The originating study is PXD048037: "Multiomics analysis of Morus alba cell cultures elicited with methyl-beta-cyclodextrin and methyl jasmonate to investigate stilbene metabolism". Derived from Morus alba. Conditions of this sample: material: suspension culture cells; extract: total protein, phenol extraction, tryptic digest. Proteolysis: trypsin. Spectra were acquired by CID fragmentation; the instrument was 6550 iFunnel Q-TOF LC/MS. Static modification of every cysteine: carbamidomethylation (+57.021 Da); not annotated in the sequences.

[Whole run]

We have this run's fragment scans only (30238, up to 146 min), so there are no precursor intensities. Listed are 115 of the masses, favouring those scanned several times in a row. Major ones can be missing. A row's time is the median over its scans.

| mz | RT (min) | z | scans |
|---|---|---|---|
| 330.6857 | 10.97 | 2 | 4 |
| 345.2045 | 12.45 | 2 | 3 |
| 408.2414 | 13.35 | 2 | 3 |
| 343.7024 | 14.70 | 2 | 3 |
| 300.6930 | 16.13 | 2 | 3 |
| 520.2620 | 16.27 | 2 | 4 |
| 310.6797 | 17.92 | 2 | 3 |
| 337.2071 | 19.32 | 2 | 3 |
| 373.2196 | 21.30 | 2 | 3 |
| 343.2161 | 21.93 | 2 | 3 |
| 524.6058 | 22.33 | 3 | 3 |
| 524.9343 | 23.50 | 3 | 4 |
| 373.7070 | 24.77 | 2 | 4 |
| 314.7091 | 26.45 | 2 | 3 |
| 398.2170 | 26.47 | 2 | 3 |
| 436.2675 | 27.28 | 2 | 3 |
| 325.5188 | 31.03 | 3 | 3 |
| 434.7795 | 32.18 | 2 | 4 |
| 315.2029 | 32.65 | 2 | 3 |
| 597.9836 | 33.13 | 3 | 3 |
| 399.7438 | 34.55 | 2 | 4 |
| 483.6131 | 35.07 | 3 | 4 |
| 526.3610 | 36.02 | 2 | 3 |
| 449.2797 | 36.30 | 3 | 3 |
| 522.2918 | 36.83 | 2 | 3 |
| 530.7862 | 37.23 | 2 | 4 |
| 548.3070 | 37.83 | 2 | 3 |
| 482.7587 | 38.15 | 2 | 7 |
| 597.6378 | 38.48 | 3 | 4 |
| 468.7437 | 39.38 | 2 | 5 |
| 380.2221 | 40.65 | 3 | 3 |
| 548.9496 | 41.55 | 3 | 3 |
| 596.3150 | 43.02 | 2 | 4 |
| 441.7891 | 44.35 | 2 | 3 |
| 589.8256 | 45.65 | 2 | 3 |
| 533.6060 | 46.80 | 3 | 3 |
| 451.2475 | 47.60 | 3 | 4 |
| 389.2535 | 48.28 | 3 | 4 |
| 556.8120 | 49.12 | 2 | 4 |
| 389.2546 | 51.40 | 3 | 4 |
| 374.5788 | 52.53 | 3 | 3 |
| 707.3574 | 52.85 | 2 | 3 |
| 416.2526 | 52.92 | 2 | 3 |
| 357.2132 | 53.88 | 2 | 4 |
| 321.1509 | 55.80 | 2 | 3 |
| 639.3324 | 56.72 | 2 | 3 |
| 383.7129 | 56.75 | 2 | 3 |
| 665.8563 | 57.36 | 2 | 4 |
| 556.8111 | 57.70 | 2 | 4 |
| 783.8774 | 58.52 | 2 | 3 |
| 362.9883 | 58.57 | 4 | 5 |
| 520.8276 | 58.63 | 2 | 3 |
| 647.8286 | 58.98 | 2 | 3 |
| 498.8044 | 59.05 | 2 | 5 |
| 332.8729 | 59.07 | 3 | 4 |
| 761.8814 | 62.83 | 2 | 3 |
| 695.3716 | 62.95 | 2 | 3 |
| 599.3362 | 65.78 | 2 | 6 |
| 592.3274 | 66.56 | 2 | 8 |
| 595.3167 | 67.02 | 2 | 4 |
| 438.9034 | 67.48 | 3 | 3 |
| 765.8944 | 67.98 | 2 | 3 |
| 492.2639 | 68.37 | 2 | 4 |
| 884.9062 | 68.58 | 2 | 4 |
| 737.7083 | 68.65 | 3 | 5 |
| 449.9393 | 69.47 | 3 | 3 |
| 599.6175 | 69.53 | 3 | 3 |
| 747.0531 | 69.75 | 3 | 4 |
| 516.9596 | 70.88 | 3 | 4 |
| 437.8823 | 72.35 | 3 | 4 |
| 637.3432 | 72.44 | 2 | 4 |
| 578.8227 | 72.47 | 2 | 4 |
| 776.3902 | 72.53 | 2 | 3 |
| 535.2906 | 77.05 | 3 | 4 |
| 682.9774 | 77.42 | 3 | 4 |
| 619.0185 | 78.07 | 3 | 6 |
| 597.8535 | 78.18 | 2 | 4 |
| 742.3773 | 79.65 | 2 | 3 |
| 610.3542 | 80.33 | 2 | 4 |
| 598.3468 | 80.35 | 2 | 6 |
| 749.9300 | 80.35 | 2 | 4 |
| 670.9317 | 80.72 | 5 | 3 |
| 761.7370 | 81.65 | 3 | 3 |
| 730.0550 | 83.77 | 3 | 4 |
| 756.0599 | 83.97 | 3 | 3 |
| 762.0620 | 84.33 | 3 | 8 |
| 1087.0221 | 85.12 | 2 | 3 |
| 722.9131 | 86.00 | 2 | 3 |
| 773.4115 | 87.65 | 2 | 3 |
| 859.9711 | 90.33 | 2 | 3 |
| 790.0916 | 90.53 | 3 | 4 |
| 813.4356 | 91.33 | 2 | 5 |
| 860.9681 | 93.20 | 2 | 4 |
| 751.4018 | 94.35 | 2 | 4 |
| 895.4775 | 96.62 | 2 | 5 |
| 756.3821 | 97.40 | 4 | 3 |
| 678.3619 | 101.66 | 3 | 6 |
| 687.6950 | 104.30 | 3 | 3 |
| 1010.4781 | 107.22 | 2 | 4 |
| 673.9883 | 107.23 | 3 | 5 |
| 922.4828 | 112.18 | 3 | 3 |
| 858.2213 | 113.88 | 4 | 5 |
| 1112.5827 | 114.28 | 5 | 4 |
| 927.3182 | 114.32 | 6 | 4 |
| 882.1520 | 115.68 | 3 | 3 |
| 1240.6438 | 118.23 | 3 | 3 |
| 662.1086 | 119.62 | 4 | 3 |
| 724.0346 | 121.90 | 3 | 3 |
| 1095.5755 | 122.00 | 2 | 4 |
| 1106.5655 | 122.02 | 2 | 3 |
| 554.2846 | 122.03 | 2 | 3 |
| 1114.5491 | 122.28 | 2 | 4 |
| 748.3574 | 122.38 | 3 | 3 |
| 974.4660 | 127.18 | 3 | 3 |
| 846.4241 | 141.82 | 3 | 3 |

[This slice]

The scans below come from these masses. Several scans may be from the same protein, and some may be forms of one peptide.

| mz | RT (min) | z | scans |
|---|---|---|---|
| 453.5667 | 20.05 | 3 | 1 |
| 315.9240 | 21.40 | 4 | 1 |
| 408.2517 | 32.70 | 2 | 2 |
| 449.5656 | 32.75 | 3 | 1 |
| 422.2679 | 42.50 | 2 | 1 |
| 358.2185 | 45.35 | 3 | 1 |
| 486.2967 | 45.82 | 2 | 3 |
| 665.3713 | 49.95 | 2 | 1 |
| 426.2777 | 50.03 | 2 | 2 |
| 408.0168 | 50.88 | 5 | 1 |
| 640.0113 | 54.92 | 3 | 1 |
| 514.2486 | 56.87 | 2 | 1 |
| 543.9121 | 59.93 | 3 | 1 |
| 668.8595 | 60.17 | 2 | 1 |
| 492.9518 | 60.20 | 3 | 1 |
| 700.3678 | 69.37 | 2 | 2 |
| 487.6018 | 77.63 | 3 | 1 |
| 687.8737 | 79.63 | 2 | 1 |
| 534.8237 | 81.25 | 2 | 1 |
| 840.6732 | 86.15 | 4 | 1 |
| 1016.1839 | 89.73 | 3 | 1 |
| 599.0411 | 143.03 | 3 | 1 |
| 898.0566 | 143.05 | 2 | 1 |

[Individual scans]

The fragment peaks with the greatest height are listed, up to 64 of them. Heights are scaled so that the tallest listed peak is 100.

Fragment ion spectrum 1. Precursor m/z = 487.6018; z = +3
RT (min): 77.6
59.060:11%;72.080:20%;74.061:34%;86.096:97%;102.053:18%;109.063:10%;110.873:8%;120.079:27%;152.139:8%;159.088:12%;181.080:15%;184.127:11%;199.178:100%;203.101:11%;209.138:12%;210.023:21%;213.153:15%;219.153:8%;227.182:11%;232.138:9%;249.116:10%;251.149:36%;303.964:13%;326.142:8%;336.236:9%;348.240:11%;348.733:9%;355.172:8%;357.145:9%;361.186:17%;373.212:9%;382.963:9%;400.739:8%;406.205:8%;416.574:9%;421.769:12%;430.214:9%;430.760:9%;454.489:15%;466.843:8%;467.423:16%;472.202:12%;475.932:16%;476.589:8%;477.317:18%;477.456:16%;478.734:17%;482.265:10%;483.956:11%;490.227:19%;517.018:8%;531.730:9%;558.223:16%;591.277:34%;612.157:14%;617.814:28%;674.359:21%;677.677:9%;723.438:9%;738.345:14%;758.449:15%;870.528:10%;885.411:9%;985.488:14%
What each peak is: y2+ +GR 232.14 | y3+ +E 361.19 | y4+ +E 490.23 | y5+ +T 591.28 | y6+ +F 738.35 | y7+ +F 885.41 | y10++ +LHV 617.81 | y11++ +L 674.36 | b4+ 477.32 | b7+ +VFF 870.53 | a2+ 199.18 | int(LH) 251.15 | V immonium 72.08 | T immonium 74.06 | L/I immonium 86.10 | F immonium 120.08
Likeliest peptide: ILLHVFFTEEGR [99%]
From: Beta-adaptin-like protein (L484_024245, W9QHB1, Morus notabilis)

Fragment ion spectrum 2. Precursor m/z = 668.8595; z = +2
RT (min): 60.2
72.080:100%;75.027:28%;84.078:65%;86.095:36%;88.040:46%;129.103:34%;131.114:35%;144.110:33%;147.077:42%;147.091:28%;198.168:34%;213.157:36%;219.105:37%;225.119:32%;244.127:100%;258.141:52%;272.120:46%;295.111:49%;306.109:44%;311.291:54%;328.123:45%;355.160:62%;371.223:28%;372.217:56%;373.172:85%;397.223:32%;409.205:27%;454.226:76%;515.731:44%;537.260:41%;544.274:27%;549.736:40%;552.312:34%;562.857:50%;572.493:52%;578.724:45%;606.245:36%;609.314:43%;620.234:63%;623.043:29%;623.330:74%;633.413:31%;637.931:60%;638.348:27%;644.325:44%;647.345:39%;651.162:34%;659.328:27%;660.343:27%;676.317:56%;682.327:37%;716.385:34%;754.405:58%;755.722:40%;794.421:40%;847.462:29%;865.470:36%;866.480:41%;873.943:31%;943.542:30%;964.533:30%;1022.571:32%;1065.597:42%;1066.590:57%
What each peak is: y5+ 623.33 | y6+ +K[+43.0058] 794.42 | y7+ +A 865.47 | y8+ +V 964.53 | y9+ +T 1065.60 | b3+ +DGV 272.12 | b4+ +T 373.17 | y1-H2O+ 129.10 | y7-H2O+ 847.46 | b4-H2O+ 355.16 | b5-H2O+ 454.23 | a1+ 88.04 | a3+ 244.13 | p-NH3++ 660.34 | int(GVT) 258.14 | int(VTVA) 371.22 | int(K[+43.0058]SI) 372.22 | V immonium 72.08 | L/I immonium 86.10
Likeliest peptide: DGVTVAK[+43.0058]SIEFK [40%]
From: Chaperonin CPN60-2 (L484_015157, W9SB24, Morus notabilis), if the peptide is right

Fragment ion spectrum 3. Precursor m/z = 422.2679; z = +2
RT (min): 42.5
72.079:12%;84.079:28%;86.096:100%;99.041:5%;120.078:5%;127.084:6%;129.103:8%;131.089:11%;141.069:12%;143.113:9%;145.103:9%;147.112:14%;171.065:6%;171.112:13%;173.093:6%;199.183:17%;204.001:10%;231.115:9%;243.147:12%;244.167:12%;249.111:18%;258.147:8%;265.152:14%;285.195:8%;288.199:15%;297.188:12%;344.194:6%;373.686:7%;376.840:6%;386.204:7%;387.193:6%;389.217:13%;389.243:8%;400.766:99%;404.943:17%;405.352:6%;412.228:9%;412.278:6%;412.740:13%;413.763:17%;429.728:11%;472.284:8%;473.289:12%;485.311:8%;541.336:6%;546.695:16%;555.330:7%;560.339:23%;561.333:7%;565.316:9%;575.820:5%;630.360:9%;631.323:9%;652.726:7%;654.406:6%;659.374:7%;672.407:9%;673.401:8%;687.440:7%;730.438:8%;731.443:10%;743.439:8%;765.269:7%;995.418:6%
What each peak is: y1+ +K 147.11 | y3+ +IE 389.24 | y4+ +K[+43.0058] 560.34 | y6+ +GI 730.44 | b2+ +LG 171.11 | y1-H2O+ 129.10 | y2-H2O+ 258.15 | p-NH3++ 413.76 | L/I immonium 86.10
Likeliest peptide: LGIK[+43.0058]IEK [35%]; alternatively IGLK[+43.0058]LEK [35%]
From: (S)-ureidoglycine aminohydrolase cupin domain-containing protein (L484_025166, W9RZP3, Morus notabilis), if the peptide is right

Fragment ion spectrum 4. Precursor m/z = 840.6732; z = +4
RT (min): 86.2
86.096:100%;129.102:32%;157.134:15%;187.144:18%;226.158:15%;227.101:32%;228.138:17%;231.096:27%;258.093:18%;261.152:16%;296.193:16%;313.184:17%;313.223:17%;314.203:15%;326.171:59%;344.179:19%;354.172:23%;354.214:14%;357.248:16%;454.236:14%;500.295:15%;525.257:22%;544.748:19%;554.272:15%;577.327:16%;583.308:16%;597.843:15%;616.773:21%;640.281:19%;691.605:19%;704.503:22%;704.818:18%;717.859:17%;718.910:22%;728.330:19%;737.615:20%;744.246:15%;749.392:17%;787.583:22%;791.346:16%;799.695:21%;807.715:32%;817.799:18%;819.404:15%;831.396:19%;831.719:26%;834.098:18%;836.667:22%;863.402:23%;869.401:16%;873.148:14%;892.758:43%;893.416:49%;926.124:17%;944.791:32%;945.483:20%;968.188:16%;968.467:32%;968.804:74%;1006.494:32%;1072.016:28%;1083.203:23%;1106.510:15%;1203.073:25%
What each peak is: nothing assigned
Likeliest peptide: unidentified

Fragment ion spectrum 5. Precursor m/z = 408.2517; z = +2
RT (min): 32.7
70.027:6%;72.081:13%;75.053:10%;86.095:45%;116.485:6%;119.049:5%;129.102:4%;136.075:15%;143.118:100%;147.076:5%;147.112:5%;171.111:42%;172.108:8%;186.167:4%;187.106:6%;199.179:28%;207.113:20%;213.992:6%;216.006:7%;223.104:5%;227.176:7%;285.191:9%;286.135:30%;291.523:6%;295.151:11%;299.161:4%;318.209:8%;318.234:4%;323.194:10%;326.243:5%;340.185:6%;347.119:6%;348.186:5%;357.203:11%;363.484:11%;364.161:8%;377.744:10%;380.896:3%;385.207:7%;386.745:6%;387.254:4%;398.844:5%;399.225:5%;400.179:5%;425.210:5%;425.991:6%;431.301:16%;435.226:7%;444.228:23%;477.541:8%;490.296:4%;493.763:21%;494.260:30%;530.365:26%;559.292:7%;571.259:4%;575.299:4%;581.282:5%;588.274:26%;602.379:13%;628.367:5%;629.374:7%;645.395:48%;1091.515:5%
What each peak is: y1+ +K 147.11 | y2+ +K[+43.0058] 318.21 | y3+ +I 431.30 | y4+ +V 530.37 | y5+ +D 645.40 | y5++ 323.19 | b2+ +GI 171.11 | b3+ +D 286.14 | b4+ +V 385.21 | y1-H2O+ 129.10 | y5-NH3+ 628.37 | a2+ 143.12 | int(IK[+43.0058]) 285.19 | V immonium 72.08 | L/I immonium 86.10
Likeliest peptide: GIDVIK[+43.0058]K [85%]
From: Glutamine synthetase (L484_001109, W9SNP7, Morus notabilis)

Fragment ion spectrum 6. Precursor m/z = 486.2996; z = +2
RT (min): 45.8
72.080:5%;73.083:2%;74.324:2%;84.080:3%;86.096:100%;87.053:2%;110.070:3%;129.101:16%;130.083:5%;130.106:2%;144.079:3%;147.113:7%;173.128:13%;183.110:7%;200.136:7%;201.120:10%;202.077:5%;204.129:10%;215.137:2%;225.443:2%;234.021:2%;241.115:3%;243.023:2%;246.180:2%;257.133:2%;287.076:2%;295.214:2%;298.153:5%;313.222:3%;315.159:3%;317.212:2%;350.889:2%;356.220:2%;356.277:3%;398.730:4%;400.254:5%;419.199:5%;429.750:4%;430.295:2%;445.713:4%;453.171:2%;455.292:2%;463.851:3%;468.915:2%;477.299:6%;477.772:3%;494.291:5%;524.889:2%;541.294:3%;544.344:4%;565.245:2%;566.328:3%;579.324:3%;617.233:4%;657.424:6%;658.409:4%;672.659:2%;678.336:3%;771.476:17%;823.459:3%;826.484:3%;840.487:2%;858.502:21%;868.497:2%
What each peak is: y1+ +K 147.11 | y2+ +V 246.18 | y4+ +AI 430.30 | y5+ +N 544.34 | y6+ +L 657.42 | y7+ +N 771.48 | y8+ +S 858.50 | y8++ 429.75 | b2+ +IS 201.12 | y1-H2O+ 129.10 | y8-H2O+ 840.49 | b2-H2O+ 183.11 | a2+ 173.13 | p-H2O++ 477.30 | V immonium 72.08 | K-NH3 immonium 84.08 | L/I immonium 86.10
Likeliest peptide: ISNLNAIVK [99%]
From: Chaperonin CPN60-2 (L484_015157, W9SB24, Morus notabilis)

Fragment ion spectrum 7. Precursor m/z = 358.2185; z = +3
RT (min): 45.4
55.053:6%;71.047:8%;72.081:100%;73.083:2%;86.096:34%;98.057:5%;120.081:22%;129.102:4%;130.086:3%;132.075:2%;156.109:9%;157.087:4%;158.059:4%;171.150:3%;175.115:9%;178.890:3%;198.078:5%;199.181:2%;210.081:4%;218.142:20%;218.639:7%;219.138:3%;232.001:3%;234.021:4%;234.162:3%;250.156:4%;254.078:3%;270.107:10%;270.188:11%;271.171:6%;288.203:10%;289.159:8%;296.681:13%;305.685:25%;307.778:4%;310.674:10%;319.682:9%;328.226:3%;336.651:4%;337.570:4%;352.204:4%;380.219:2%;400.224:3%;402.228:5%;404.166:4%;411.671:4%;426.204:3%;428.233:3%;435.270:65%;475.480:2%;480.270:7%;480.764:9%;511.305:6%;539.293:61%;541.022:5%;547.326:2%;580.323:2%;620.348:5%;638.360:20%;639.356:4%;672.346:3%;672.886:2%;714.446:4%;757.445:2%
What each peak is: y2+ +IR 288.20 | y3+ +F 435.27 | y3++ 218.14 | y7++ 402.23 | y8++ +R 480.27 | b2+ +IR 270.19 | b5+ +PDG 539.29 | b6+ +V 638.36 | b6++ 319.68 | y2-NH3+ 271.17 | b6-H2O+ 620.35 | b6-H2O++ 310.67 | p-H2O+++ 352.20 | int(PDG) 270.11 | V immonium 72.08 | L/I immonium 86.10 | F immonium 120.08 | V immonium iso1 73.08
Likeliest peptide: IRPDGVFIR [75%]
From: Putative G3BP-like protein (L484_015869, W9QZK7, Morus notabilis), if the peptide is right

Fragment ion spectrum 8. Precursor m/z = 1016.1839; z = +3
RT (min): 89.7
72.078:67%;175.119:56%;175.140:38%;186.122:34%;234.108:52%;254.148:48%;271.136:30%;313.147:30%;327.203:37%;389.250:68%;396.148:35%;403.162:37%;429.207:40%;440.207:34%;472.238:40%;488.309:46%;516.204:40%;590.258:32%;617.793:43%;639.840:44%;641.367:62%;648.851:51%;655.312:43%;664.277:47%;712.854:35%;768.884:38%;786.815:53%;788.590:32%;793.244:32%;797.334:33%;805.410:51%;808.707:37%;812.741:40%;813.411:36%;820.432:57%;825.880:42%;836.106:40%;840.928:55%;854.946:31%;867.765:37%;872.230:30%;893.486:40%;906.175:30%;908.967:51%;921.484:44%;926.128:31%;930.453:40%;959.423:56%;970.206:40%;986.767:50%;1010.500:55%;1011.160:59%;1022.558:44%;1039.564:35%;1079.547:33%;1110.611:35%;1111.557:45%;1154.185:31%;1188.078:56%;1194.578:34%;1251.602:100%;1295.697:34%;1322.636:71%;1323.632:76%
What each peak is: y1+ +R 175.12 | y3+ +LT 389.25 | y7+ 820.43 | y8+ +T 921.48 | y10+ +GT 1079.55 | y11+ +D 1194.58 | y12+ +G 1251.60 | y13+ +A 1322.64 | y15++ +DV 768.88 | y16++ +N 825.88 | y27+++ 926.13 | b3+ +NVG 271.14 | b5+ +AS 429.21 | b7+ +LV 641.37 | b11+ 1110.61 | b13+ +NA 1295.70 | b16++ +TND 813.41 | y12-NH3++ 617.79 | b10-NH3+ 1022.56 | b13-NH3++ 639.84 | a2+ 186.12 | p-NH3+++ 1010.50 | V immonium 72.08 | y13+ iso1 1323.63
Likeliest peptide: NVGASLVK[+43.0058]QVANATNDVAGDGTTCATVLTR [80%]
From: Chaperonin CPN60-2 (L484_015157, W9SB24, Morus notabilis), if the peptide is right

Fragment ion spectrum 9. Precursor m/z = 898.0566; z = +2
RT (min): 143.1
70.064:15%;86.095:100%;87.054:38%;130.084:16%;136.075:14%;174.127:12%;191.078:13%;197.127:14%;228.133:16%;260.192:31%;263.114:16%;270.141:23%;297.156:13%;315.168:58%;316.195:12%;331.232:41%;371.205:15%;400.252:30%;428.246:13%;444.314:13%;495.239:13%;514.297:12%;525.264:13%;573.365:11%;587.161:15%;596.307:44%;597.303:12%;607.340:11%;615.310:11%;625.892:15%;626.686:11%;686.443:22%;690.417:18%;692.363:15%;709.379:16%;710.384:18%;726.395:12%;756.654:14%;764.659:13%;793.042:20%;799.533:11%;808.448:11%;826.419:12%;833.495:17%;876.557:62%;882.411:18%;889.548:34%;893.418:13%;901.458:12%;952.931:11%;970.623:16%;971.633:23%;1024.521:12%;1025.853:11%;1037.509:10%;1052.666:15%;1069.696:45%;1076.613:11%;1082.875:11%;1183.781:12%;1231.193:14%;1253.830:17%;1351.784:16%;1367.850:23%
Relative to scan 6, the neutral mass is about 823.51 Da heavier. Moved by the same mass: scan 6's y1+ to 970.62 (y8+ here), y2+ to 1069.70 (y9+ here), y4+ to 1253.83 (y11+ here), y5+ to 1367.85 (y12+ here).
What each peak is: y2+ +LK 260.19 | y3+ +A 331.23 | y4+ +L 444.31 | y5+ +E 573.37 | y6+ +L 686.44 | y7+ +I 799.53 | y8+ +K[+43.0058] 970.62 | y9+ +V 1069.70 | y11+ +AI 1253.83 | y12+ +N 1367.85 | b3+ +ISN 315.17 | b4+ +L 428.25 | b12+ 1351.78 | y1-NH3+ 130.08 | y9-NH3+ 1052.67 | b3-H2O+ 297.16 | b5-NH3+ 525.26 | b6-NH3+ 596.31 | b7-NH3+ 709.38 | b8-NH3+ 808.45 | a4+ 400.25 | p-NH3++ 889.55 | int(NL) 228.13 | L/I immonium 86.10 | N immonium 87.05
Likeliest peptide: ISNLNAIVK[+43.0058]ILELALK [90%]
From: Chaperonin CPN60-2 (L484_015157, W9SB24, Morus notabilis)

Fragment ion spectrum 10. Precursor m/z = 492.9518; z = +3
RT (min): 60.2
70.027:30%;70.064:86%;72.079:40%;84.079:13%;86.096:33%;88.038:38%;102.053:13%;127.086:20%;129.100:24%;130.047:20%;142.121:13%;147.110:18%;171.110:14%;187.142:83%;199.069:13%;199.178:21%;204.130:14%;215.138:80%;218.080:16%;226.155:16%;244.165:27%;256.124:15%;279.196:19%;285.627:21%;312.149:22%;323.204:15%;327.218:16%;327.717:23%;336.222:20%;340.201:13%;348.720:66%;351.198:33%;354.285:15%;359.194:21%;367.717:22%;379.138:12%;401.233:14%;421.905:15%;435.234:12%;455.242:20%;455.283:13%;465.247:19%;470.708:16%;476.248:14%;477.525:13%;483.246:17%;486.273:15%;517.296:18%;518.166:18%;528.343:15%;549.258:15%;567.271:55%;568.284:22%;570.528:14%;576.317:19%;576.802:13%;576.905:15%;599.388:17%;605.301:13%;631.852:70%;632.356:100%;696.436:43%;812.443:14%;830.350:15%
What each peak is: y1+ +K 147.11 | y2+ +P 244.17 | y4+ +K[+43.0058]L 528.34 | y5+ +A 599.39 | y6+ +P 696.44 | y6++ 348.72 | y12++ 631.85 | b2+ +TL 215.14 | y2-H2O+ 226.16 | b4-H2O+ 351.20 | a2+ 187.14 | int(PGPVTD) 567.27 | P immonium 70.06 | V immonium 72.08 | K-NH3 immonium 84.08 | L/I immonium 86.10 | D immonium 88.04 | y12++ iso1 632.36
Likeliest peptide: TLPGPVTDPAK[+43.0058]LPK [40%]
From: Glutamine synthetase (L484_001109, W9SNP7, Morus notabilis), if the peptide is right

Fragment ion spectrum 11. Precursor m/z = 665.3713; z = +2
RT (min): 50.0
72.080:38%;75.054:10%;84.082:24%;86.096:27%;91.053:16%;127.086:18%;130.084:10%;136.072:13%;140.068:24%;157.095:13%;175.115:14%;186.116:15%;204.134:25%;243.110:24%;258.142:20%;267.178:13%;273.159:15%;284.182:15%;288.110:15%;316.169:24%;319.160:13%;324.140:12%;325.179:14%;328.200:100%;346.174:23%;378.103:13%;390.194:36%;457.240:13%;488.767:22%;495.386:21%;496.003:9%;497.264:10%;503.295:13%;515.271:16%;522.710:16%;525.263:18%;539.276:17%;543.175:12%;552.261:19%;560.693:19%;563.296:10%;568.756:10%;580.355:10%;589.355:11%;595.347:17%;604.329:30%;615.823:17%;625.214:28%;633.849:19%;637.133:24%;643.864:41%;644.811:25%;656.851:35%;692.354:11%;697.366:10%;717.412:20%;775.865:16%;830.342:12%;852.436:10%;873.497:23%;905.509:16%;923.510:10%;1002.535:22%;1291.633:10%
What each peak is: y2+ +GK 204.13 | y3+ +D 319.16 | y4+ +A 390.19 | y6+ +TI 604.33 | y7+ +I 717.41 | y9+ +GV 873.50 | y10+ +E 1002.54 | b2+ +VG 157.10 | b3+ +K[+43.0058] 328.20 | b4+ +E 457.24 | y1-NH3+ 130.08 | b9-NH3+ 923.51 | p-NH3++ 656.85 | V immonium 72.08 | K-NH3 immonium 84.08 | L/I immonium 86.10
Likeliest peptide: VGK[+43.0058]EGVITIADGK [90%]
From: Chaperonin CPN60-2 (L484_015157, W9SB24, Morus notabilis)

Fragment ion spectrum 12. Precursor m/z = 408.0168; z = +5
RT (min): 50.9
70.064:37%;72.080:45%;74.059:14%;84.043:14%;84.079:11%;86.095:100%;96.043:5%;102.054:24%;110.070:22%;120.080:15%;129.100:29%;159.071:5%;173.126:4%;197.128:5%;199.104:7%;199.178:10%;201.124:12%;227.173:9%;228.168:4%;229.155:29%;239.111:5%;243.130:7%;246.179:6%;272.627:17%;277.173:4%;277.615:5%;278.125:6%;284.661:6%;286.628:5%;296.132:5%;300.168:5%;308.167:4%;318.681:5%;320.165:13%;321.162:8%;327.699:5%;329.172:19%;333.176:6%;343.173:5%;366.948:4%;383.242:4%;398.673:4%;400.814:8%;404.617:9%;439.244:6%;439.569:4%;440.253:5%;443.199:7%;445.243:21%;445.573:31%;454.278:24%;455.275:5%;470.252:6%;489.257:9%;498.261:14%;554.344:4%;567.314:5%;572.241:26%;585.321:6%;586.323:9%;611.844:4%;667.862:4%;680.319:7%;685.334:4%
What each peak is: y1++ +K 74.06 | y2+ +V 246.18 | y3+ +H 383.24 | y4+ +A 454.28 | y5++ +V 277.17 | y6++ +T 327.70 | y9++ +PED 498.26 | y11++ +VK 611.84 | b3+ +GTH 296.13 | b4+ +F 443.20 | b5+ +E 572.24 | b5++ 286.63 | b6+ +I 685.33 | b6++ 343.17 | y1-H2O+ 129.10 | y2-H2O+ 228.17 | y2-NH3+ 229.16 | y9-H2O++ 489.26 | y12-NH3++ 667.86 | b3-H2O+ 278.13 | p-NH3^5 404.62 | int(TV-CO) 173.13 | int(TV) 201.12 | P immonium 70.06 | V immonium 72.08 | E-H2O immonium 84.04 | K-NH3 immonium 84.08 | L/I immonium 86.10 | E immonium 102.05 | H immonium 110.07 | F immonium 120.08
Likeliest peptide: GTHFEIEVKPEDTVAHVK [75%]

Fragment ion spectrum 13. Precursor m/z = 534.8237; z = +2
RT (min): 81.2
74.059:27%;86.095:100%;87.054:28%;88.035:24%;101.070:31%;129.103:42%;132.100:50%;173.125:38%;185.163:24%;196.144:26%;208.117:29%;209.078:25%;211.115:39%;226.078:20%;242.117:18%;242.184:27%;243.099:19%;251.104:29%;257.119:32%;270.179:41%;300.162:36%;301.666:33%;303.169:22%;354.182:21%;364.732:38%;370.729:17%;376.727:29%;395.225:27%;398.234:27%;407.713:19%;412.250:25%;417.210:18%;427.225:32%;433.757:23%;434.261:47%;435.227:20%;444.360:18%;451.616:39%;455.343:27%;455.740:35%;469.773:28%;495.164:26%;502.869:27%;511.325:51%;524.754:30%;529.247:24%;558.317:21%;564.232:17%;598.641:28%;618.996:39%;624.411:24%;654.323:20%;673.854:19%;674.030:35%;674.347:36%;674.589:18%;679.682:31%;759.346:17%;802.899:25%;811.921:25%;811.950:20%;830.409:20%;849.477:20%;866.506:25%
What each peak is: y1+ +L 132.10 | y5+ 558.32 | b3+ +IGV 270.18 | b4+ +Q 398.23 | b5+ +I 511.33 | b6+ +I 624.41 | b8+ +QN 866.51 | y4-H2O+ 427.23 | b8-NH3+ 849.48 | a3+ 242.18 | L/I immonium 86.10 | N immonium 87.05 | Q immonium 101.07
Likeliest peptide: IGVQIIQNAL [75%]; alternatively IGVQIIQNAI [25%]
From: Chaperonin CPN60-2 (L484_015157, W9SB24, Morus notabilis)

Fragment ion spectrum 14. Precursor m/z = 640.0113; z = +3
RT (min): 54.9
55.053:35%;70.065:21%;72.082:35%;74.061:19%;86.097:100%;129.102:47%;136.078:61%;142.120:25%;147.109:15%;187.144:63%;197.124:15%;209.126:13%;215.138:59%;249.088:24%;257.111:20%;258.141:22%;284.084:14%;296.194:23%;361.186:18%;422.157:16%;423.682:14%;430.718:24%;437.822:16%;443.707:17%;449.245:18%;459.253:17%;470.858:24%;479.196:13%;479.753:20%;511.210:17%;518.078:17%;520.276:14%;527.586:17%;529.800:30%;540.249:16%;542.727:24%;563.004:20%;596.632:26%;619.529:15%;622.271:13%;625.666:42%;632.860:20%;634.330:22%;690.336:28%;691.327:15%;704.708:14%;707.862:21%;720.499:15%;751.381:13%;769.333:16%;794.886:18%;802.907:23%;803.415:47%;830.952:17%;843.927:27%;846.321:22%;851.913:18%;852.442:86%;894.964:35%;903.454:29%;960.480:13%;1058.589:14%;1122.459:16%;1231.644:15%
What each peak is: y1+ +K 147.11 | y1++ 74.06 | y7+ 690.34 | y8+ +L 803.42 | y12+ 1231.64 | y15++ +SK[+43.0058]D 802.91 | b8+ 903.45 | y1-H2O+ 129.10 | b3-H2O+ 296.19 | b8-NH3++ 443.71 | p-NH3+++ 634.33 | V immonium 72.08 | L/I immonium 86.10
Likeliest peptide: VTISK[+43.0058]DDTVILDGAGDKK [35%]
From: a variant or close relative of Chaperonin CPN60-2 (L484_015157, W9SB24, Morus notabilis), if the peptide is right

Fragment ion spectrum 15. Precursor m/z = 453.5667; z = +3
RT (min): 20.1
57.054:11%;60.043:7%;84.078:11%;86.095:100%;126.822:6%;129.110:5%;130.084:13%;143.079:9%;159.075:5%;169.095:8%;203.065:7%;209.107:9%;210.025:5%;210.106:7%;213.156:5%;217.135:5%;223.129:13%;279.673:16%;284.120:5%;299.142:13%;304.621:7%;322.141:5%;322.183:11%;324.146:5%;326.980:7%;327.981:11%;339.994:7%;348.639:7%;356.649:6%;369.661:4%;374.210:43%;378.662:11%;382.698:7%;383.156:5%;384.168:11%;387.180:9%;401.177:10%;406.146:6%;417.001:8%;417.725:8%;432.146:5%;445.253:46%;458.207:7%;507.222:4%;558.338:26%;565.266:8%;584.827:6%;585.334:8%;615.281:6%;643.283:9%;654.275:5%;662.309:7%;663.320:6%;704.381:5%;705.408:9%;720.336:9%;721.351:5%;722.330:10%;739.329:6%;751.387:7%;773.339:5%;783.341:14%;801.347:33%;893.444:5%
What each peak is: y3+ +AQR 374.21 | y4+ +A 445.25 | y4++ 223.13 | y5+ +I 558.34 | y5++ 279.67 | b5+ 643.28 | b5++ 322.14 | b7+ +SA 801.35 | b7++ 401.18 | b6-H2O++ 356.65 | b7-H2O+ 783.34 | int(SA) 159.08 | L/I immonium 86.10
Likeliest peptide: FEHTQSAIAAQR [90%]
From: RNA-binding protein 39 (L484_008358, W9S5F8, Morus notabilis)

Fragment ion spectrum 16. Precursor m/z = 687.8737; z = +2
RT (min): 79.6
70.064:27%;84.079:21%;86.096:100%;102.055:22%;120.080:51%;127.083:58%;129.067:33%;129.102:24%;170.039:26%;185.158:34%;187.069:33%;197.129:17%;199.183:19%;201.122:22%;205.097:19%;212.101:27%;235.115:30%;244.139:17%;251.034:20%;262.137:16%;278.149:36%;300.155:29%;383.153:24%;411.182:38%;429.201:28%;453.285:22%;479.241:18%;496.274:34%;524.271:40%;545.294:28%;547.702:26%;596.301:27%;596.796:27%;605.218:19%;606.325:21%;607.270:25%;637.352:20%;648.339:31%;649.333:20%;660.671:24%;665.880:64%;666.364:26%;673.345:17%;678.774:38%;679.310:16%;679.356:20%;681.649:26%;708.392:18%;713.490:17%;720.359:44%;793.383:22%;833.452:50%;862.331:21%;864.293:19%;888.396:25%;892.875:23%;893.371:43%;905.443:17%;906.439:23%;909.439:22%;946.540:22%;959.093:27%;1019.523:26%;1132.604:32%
What each peak is: y5+ 649.33 | y7+ +IA 833.45 | y8+ +L 946.54 | y10+ +GE 1132.60 | b3+ +EIG 300.16 | b4+ +E 429.20 | y1-H2O+ 129.10 | b4-H2O+ 411.18 | b5-H2O+ 524.27 | b6-H2O+ 637.35 | b7-H2O+ 708.39 | a1+ 102.06 | p-NH3++ 679.36 | L/I immonium 86.10
Likeliest peptide: EIGELIAK[+43.0058]AMEK [80%]; alternatively EIGELIAKAMEK[+43.0058] [5%]
From: Chaperonin CPN60-2 (L484_015157, W9SB24, Morus notabilis)

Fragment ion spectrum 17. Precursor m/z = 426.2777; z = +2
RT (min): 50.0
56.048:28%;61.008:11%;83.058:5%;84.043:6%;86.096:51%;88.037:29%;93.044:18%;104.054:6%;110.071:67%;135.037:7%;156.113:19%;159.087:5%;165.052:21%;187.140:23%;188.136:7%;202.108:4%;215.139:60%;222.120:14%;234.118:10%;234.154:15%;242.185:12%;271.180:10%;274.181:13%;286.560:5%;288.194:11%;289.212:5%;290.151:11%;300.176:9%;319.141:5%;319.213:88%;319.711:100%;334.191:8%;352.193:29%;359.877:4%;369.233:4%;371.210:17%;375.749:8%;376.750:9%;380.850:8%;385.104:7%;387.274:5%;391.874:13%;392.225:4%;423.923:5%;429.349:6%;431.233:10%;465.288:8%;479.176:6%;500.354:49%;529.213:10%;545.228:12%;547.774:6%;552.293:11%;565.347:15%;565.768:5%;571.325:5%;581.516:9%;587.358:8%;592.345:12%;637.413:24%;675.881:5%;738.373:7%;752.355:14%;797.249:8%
What each peak is: y3+ +LVR 387.27 | y4+ +I 500.35 | y5+ +H 637.41 | y5++ 319.21 | y6++ +L 375.75 | b2+ +TL 215.14 | b3+ +H 352.19 | b4+ +I 465.29 | b3-H2O+ 334.19 | L/I immonium 86.10 | H immonium 110.07
Likeliest peptide: TLHILVR [80%]
From: Pentacotripeptide-repeat region of PRORP domain-containing protein (L484_022712, W9T0E2, Morus notabilis), if the peptide is right

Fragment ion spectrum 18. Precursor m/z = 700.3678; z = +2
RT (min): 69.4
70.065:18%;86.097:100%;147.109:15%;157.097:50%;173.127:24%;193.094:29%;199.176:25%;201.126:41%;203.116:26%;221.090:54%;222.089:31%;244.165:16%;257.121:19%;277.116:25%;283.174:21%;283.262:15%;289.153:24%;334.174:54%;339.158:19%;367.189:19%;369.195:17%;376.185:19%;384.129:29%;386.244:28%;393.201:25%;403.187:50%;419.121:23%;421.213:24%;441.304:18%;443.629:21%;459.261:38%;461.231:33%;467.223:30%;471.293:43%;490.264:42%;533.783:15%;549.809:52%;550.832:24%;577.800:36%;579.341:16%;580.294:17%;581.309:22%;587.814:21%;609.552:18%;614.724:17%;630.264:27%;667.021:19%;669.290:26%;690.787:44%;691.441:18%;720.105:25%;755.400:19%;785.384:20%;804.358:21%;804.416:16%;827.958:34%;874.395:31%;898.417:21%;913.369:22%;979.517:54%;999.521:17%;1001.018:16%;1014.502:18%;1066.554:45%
What each peak is: y2+ +PK 244.17 | y4+ +TN 459.26 | y8+ 979.52 | y8++ 490.26 | y9+ +S 1066.55 | y9++ 533.78 | b2+ +GY 221.09 | b3+ +I 334.17 | b4+ +S 421.21 | y10-H2O++ 581.31 | a2+ 193.09 | P immonium 70.07 | L/I immonium 86.10
Likeliest peptide: GYISPYFITNPK [90%]
From: Chaperonin CPN60-2 (L484_015157, W9SB24, Morus notabilis)

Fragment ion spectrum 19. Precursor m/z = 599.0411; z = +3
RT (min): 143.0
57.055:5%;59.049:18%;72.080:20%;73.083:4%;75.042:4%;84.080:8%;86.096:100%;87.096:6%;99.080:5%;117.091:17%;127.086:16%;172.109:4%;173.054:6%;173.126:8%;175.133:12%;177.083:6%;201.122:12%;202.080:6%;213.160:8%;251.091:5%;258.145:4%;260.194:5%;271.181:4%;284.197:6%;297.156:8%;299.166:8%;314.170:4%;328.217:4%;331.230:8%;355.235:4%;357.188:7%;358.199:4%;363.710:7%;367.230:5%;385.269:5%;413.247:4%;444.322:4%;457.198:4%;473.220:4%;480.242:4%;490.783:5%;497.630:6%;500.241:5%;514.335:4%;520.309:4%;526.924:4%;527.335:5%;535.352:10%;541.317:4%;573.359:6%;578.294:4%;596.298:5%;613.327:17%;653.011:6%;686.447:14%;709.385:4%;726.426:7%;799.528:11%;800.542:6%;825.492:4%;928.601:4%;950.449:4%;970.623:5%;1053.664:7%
Same neutral mass as scan 9, in a different charge state and at about the same time. Recurring here: that scan's y2+, y3+, y4+, y5+, y6+, y7+ and y8+.
What each peak is: y2+ +LK 260.19 | y3+ +A 331.23 | y4+ +L 444.32 | y5+ +E 573.36 | y6+ +L 686.45 | y7+ +I 799.53 | y8+ +K[+43.0058] 970.62 | y9++ +V 535.35 | b2+ +IS 201.12 | b6+ 613.33 | b7+ +I 726.43 | b8+ +V 825.49 | b3-H2O+ 297.16 | b6-NH3+ 596.30 | b7-NH3+ 709.39 | a2+ 173.13 | int(SN) 202.08 | int(IV) 213.16 | int(AIV) 284.20 | int(ELA) 314.17 | V immonium 72.08 | K-NH3 immonium 84.08 | L/I immonium 86.10 | V immonium iso1 73.08
Likeliest peptide: ISNLNAIVK[+43.0058]ILELALK [90%]
From: Chaperonin CPN60-2 (L484_015157, W9SB24, Morus notabilis)

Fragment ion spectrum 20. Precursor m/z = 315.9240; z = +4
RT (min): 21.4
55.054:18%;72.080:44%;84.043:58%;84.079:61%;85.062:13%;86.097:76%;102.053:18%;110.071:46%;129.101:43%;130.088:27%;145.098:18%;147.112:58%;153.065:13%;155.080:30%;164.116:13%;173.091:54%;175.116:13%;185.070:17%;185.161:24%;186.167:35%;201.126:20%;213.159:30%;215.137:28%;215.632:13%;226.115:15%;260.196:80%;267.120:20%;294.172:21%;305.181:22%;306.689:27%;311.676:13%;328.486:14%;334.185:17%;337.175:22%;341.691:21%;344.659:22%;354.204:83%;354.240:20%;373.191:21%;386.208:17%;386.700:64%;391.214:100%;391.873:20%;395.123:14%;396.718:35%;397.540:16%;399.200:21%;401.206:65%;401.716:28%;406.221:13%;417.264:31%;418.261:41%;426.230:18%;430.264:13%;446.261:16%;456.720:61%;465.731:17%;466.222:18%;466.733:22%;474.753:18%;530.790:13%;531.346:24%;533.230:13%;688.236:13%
What each peak is: y1+ +K 147.11 | y2+ +I 260.20 | y4+ +AD 446.26 | y6++ +VH 341.69 | y9++ +LHQ 530.79 | y9+++ 354.20 | b4++ 226.12 | y1-H2O+ 129.10 | y1-NH3+ 130.09 | y7-H2O++ 396.72 | b7-H2O++ 399.20 | a2+ 173.09 | V immonium 72.08 | E-H2O immonium 84.04 | K-NH3 immonium 84.08 | L/I immonium 86.10 | E immonium 102.05 | H immonium 110.07
Likeliest peptide: AELHQVHADIK [99%]
From: Protein FLX-like 1 (L484_017501, W9R1J6, Morus notabilis)

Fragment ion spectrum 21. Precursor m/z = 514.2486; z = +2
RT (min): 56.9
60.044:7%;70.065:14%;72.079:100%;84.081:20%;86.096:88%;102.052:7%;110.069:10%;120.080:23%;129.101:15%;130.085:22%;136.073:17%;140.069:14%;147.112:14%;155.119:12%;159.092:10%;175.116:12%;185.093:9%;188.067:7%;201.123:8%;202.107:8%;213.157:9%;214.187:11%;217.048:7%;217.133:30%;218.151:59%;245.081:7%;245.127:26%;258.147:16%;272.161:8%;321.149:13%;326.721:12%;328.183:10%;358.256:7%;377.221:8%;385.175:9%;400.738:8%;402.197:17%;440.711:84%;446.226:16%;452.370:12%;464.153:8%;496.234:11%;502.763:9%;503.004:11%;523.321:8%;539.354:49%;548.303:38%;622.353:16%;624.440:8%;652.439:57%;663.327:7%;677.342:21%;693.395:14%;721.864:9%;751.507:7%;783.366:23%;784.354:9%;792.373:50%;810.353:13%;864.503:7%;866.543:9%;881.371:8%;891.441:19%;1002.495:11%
What each peak is: y1+ +K 147.11 | y2+ +A 218.15 | y4+ +YD 496.23 | y6+ +WT 783.37 | y7++ +P 440.71 | b2+ +FP 245.13 | b6+ 810.35 | b7+ +A 881.37 | y1-H2O+ 129.10 | y1-NH3+ 130.09 | y2-NH3+ 201.12 | a2+ 217.13 | P immonium 70.07 | K-NH3 immonium 84.08 | F immonium 120.08 | Y immonium 136.07 | W immonium 159.09
Likeliest peptide: FPWTYDAK [95%]
From: (S)-ureidoglycine aminohydrolase cupin domain-containing protein (L484_025166, W9RZP3, Morus notabilis)
Likely also present: KLPSILVDESSVQK [z=3] - b5+ 539.35 | y5+ 548.30 | b6+ 652.44 | y6+ 677.34 | b7+ 751.51 | y7+ 792.37 | y8+ 891.44

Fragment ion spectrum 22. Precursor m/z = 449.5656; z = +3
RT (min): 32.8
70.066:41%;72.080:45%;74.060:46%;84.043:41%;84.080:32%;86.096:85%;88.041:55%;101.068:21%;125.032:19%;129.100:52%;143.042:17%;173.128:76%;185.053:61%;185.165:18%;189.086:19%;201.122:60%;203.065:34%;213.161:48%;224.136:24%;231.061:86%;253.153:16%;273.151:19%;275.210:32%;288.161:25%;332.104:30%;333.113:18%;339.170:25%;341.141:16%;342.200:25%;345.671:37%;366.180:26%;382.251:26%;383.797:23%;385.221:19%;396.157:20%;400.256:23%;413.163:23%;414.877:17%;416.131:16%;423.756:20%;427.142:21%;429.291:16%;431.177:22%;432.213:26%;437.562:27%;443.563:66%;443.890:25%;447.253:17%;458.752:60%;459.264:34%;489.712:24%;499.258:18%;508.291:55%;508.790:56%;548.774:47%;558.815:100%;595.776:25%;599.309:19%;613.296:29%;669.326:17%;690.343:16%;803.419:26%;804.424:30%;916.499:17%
What each peak is: y1++ +K 74.06 | y2+ +K 275.21 | y4+ +GD 447.25 | y4++ 224.14 | y6++ +GA 288.16 | y7+ +D 690.34 | y7++ 345.67 | y8+ +L 803.42 | y9+ +I 916.50 | y9++ 458.75 | y10++ +V 508.29 | y11++ +T 558.82 | b2+ +DD 231.06 | b3+ +T 332.10 | b4+ +V 431.18 | b4-H2O+ 413.16 | a1+ 88.04 | a2+ 203.07 | p-H2O+++ 443.56 | p-NH3+++ 443.89 | int(TV-CO) 173.13 | int(VI-CO) 185.17 | int(TV) 201.12 | int(VI) 213.16 | int(ILD) 342.20 | V immonium 72.08 | K-NH3 immonium 84.08 | L/I immonium 86.10 | y10++ iso1 508.79
Likeliest peptide: DDTVILDGAGDKK [99%]
From: Chaperonin CPN60-2 (L484_015157, W9SB24, Morus notabilis)

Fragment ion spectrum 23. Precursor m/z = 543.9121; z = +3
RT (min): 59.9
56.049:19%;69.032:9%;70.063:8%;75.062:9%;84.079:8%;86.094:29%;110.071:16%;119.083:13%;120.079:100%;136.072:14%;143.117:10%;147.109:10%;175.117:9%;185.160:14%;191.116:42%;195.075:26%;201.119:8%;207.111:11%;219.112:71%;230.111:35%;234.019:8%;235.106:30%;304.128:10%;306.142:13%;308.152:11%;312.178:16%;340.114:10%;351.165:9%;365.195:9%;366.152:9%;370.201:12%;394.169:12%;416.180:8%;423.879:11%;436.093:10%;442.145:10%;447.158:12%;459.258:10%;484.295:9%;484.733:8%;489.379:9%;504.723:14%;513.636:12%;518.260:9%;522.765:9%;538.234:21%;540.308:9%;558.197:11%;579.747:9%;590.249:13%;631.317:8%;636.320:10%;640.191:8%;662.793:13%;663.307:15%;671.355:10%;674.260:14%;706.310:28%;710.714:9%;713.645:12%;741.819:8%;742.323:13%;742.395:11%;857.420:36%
What each peak is: y1+ +R 175.12 | y2+ +H 312.18 | y5+ +SCD 674.26 | y11++ 662.79 | y12++ +S 706.31 | y13++ +A 741.82 | b2+ +FA 219.11 | b3+ +S 306.14 | b7+ 742.32 | a2+ 191.12 | p-NH3+++ 538.23 | L/I immonium 86.09 | H immonium 110.07 | F immonium 120.08
Likeliest peptide: FASFMSATLSCDHR [99%]
From: Acetyltransferase component of pyruvate dehydrogenase complex (L484_003223, W9QG40, Morus notabilis)

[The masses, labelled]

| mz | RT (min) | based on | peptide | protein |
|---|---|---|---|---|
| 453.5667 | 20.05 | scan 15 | FEHTQSAIAAQR | RNA-binding protein 39 (W9S5F8) |
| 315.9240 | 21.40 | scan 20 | AELHQVHADIK | Protein FLX-like 1 (W9R1J6) |
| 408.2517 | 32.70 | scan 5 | GIDVIK[+43.0058]K | Glutamine synthetase (W9SNP7) |
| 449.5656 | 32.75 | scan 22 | DDTVILDGAGDKK | Chaperonin CPN60-2 (W9SB24) |
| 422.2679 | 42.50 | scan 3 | LGIK[+43.0058]IEK (only a guess) | (S)-ureidoglycine aminohydrolase cupin domain-containing protein (W9RZP3), if the peptide is right |
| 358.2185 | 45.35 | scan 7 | IRPDGVFIR (uncertain) | Putative G3BP-like protein (W9QZK7), if the peptide is right |
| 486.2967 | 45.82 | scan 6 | ISNLNAIVK | Chaperonin CPN60-2 (W9SB24) |
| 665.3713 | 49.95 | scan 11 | VGK[+43.0058]EGVITIADGK | Chaperonin CPN60-2 (W9SB24) |
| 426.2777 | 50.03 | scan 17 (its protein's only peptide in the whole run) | TLHILVR (uncertain) | Pentacotripeptide-repeat region of PRORP domain-containing protein (W9T0E2), if the peptide is right (rests on one peptide) |
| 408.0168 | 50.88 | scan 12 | GTHFEIEVKPEDTVAHVK (uncertain) | - |
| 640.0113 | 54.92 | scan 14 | VTISK[+43.0058]DDTVILDGAGDKK (only a guess) | a variant or close relative of Chaperonin CPN60-2 (W9SB24), if the peptide is right |
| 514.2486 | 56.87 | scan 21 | FPWTYDAK | (S)-ureidoglycine aminohydrolase cupin domain-containing protein (W9RZP3) |
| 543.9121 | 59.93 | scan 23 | FASFMSATLSCDHR | Acetyltransferase component of pyruvate dehydrogenase complex (W9QG40) |
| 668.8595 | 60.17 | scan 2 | DGVTVAK[+43.0058]SIEFK (only a guess) | Chaperonin CPN60-2 (W9SB24), if the peptide is right |
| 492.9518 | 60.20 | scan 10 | TLPGPVTDPAK[+43.0058]LPK (only a guess) | Glutamine synthetase (W9SNP7), if the peptide is right |
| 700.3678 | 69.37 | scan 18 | GYISPYFITNPK | Chaperonin CPN60-2 (W9SB24) |
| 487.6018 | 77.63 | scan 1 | ILLHVFFTEEGR | Beta-adaptin-like protein (W9QHB1) |
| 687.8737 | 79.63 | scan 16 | EIGELIAK[+43.0058]AMEK (site uncertain) | Chaperonin CPN60-2 (W9SB24) |
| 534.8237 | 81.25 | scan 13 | IGVQIIQNAL (I or L uncertain) | Chaperonin CPN60-2 (W9SB24) |
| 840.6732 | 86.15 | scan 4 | not assigned | - |
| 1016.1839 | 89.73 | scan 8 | NVGASLVK[+43.0058]QVANATNDVAGDGTTCATVLTR (uncertain) | Chaperonin CPN60-2 (W9SB24), if the peptide is right |
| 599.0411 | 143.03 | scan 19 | ISNLNAIVK[+43.0058]ILELALK | Chaperonin CPN60-2 (W9SB24) |
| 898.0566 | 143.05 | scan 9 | ISNLNAIVK[+43.0058]ILELALK | Chaperonin CPN60-2 (W9SB24) |

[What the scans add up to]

- Scans 6, 9, 11, 13, 16, 18, 19 and 22: 7 peptides of Chaperonin CPN60-2 (L484_015157, W9SB24, Morus notabilis). These scans cover residues 188-212, 229-240, 258-273, 359-371 and 469-478 of its 574 residues. Scans 2, 8 and 14 may belong here too.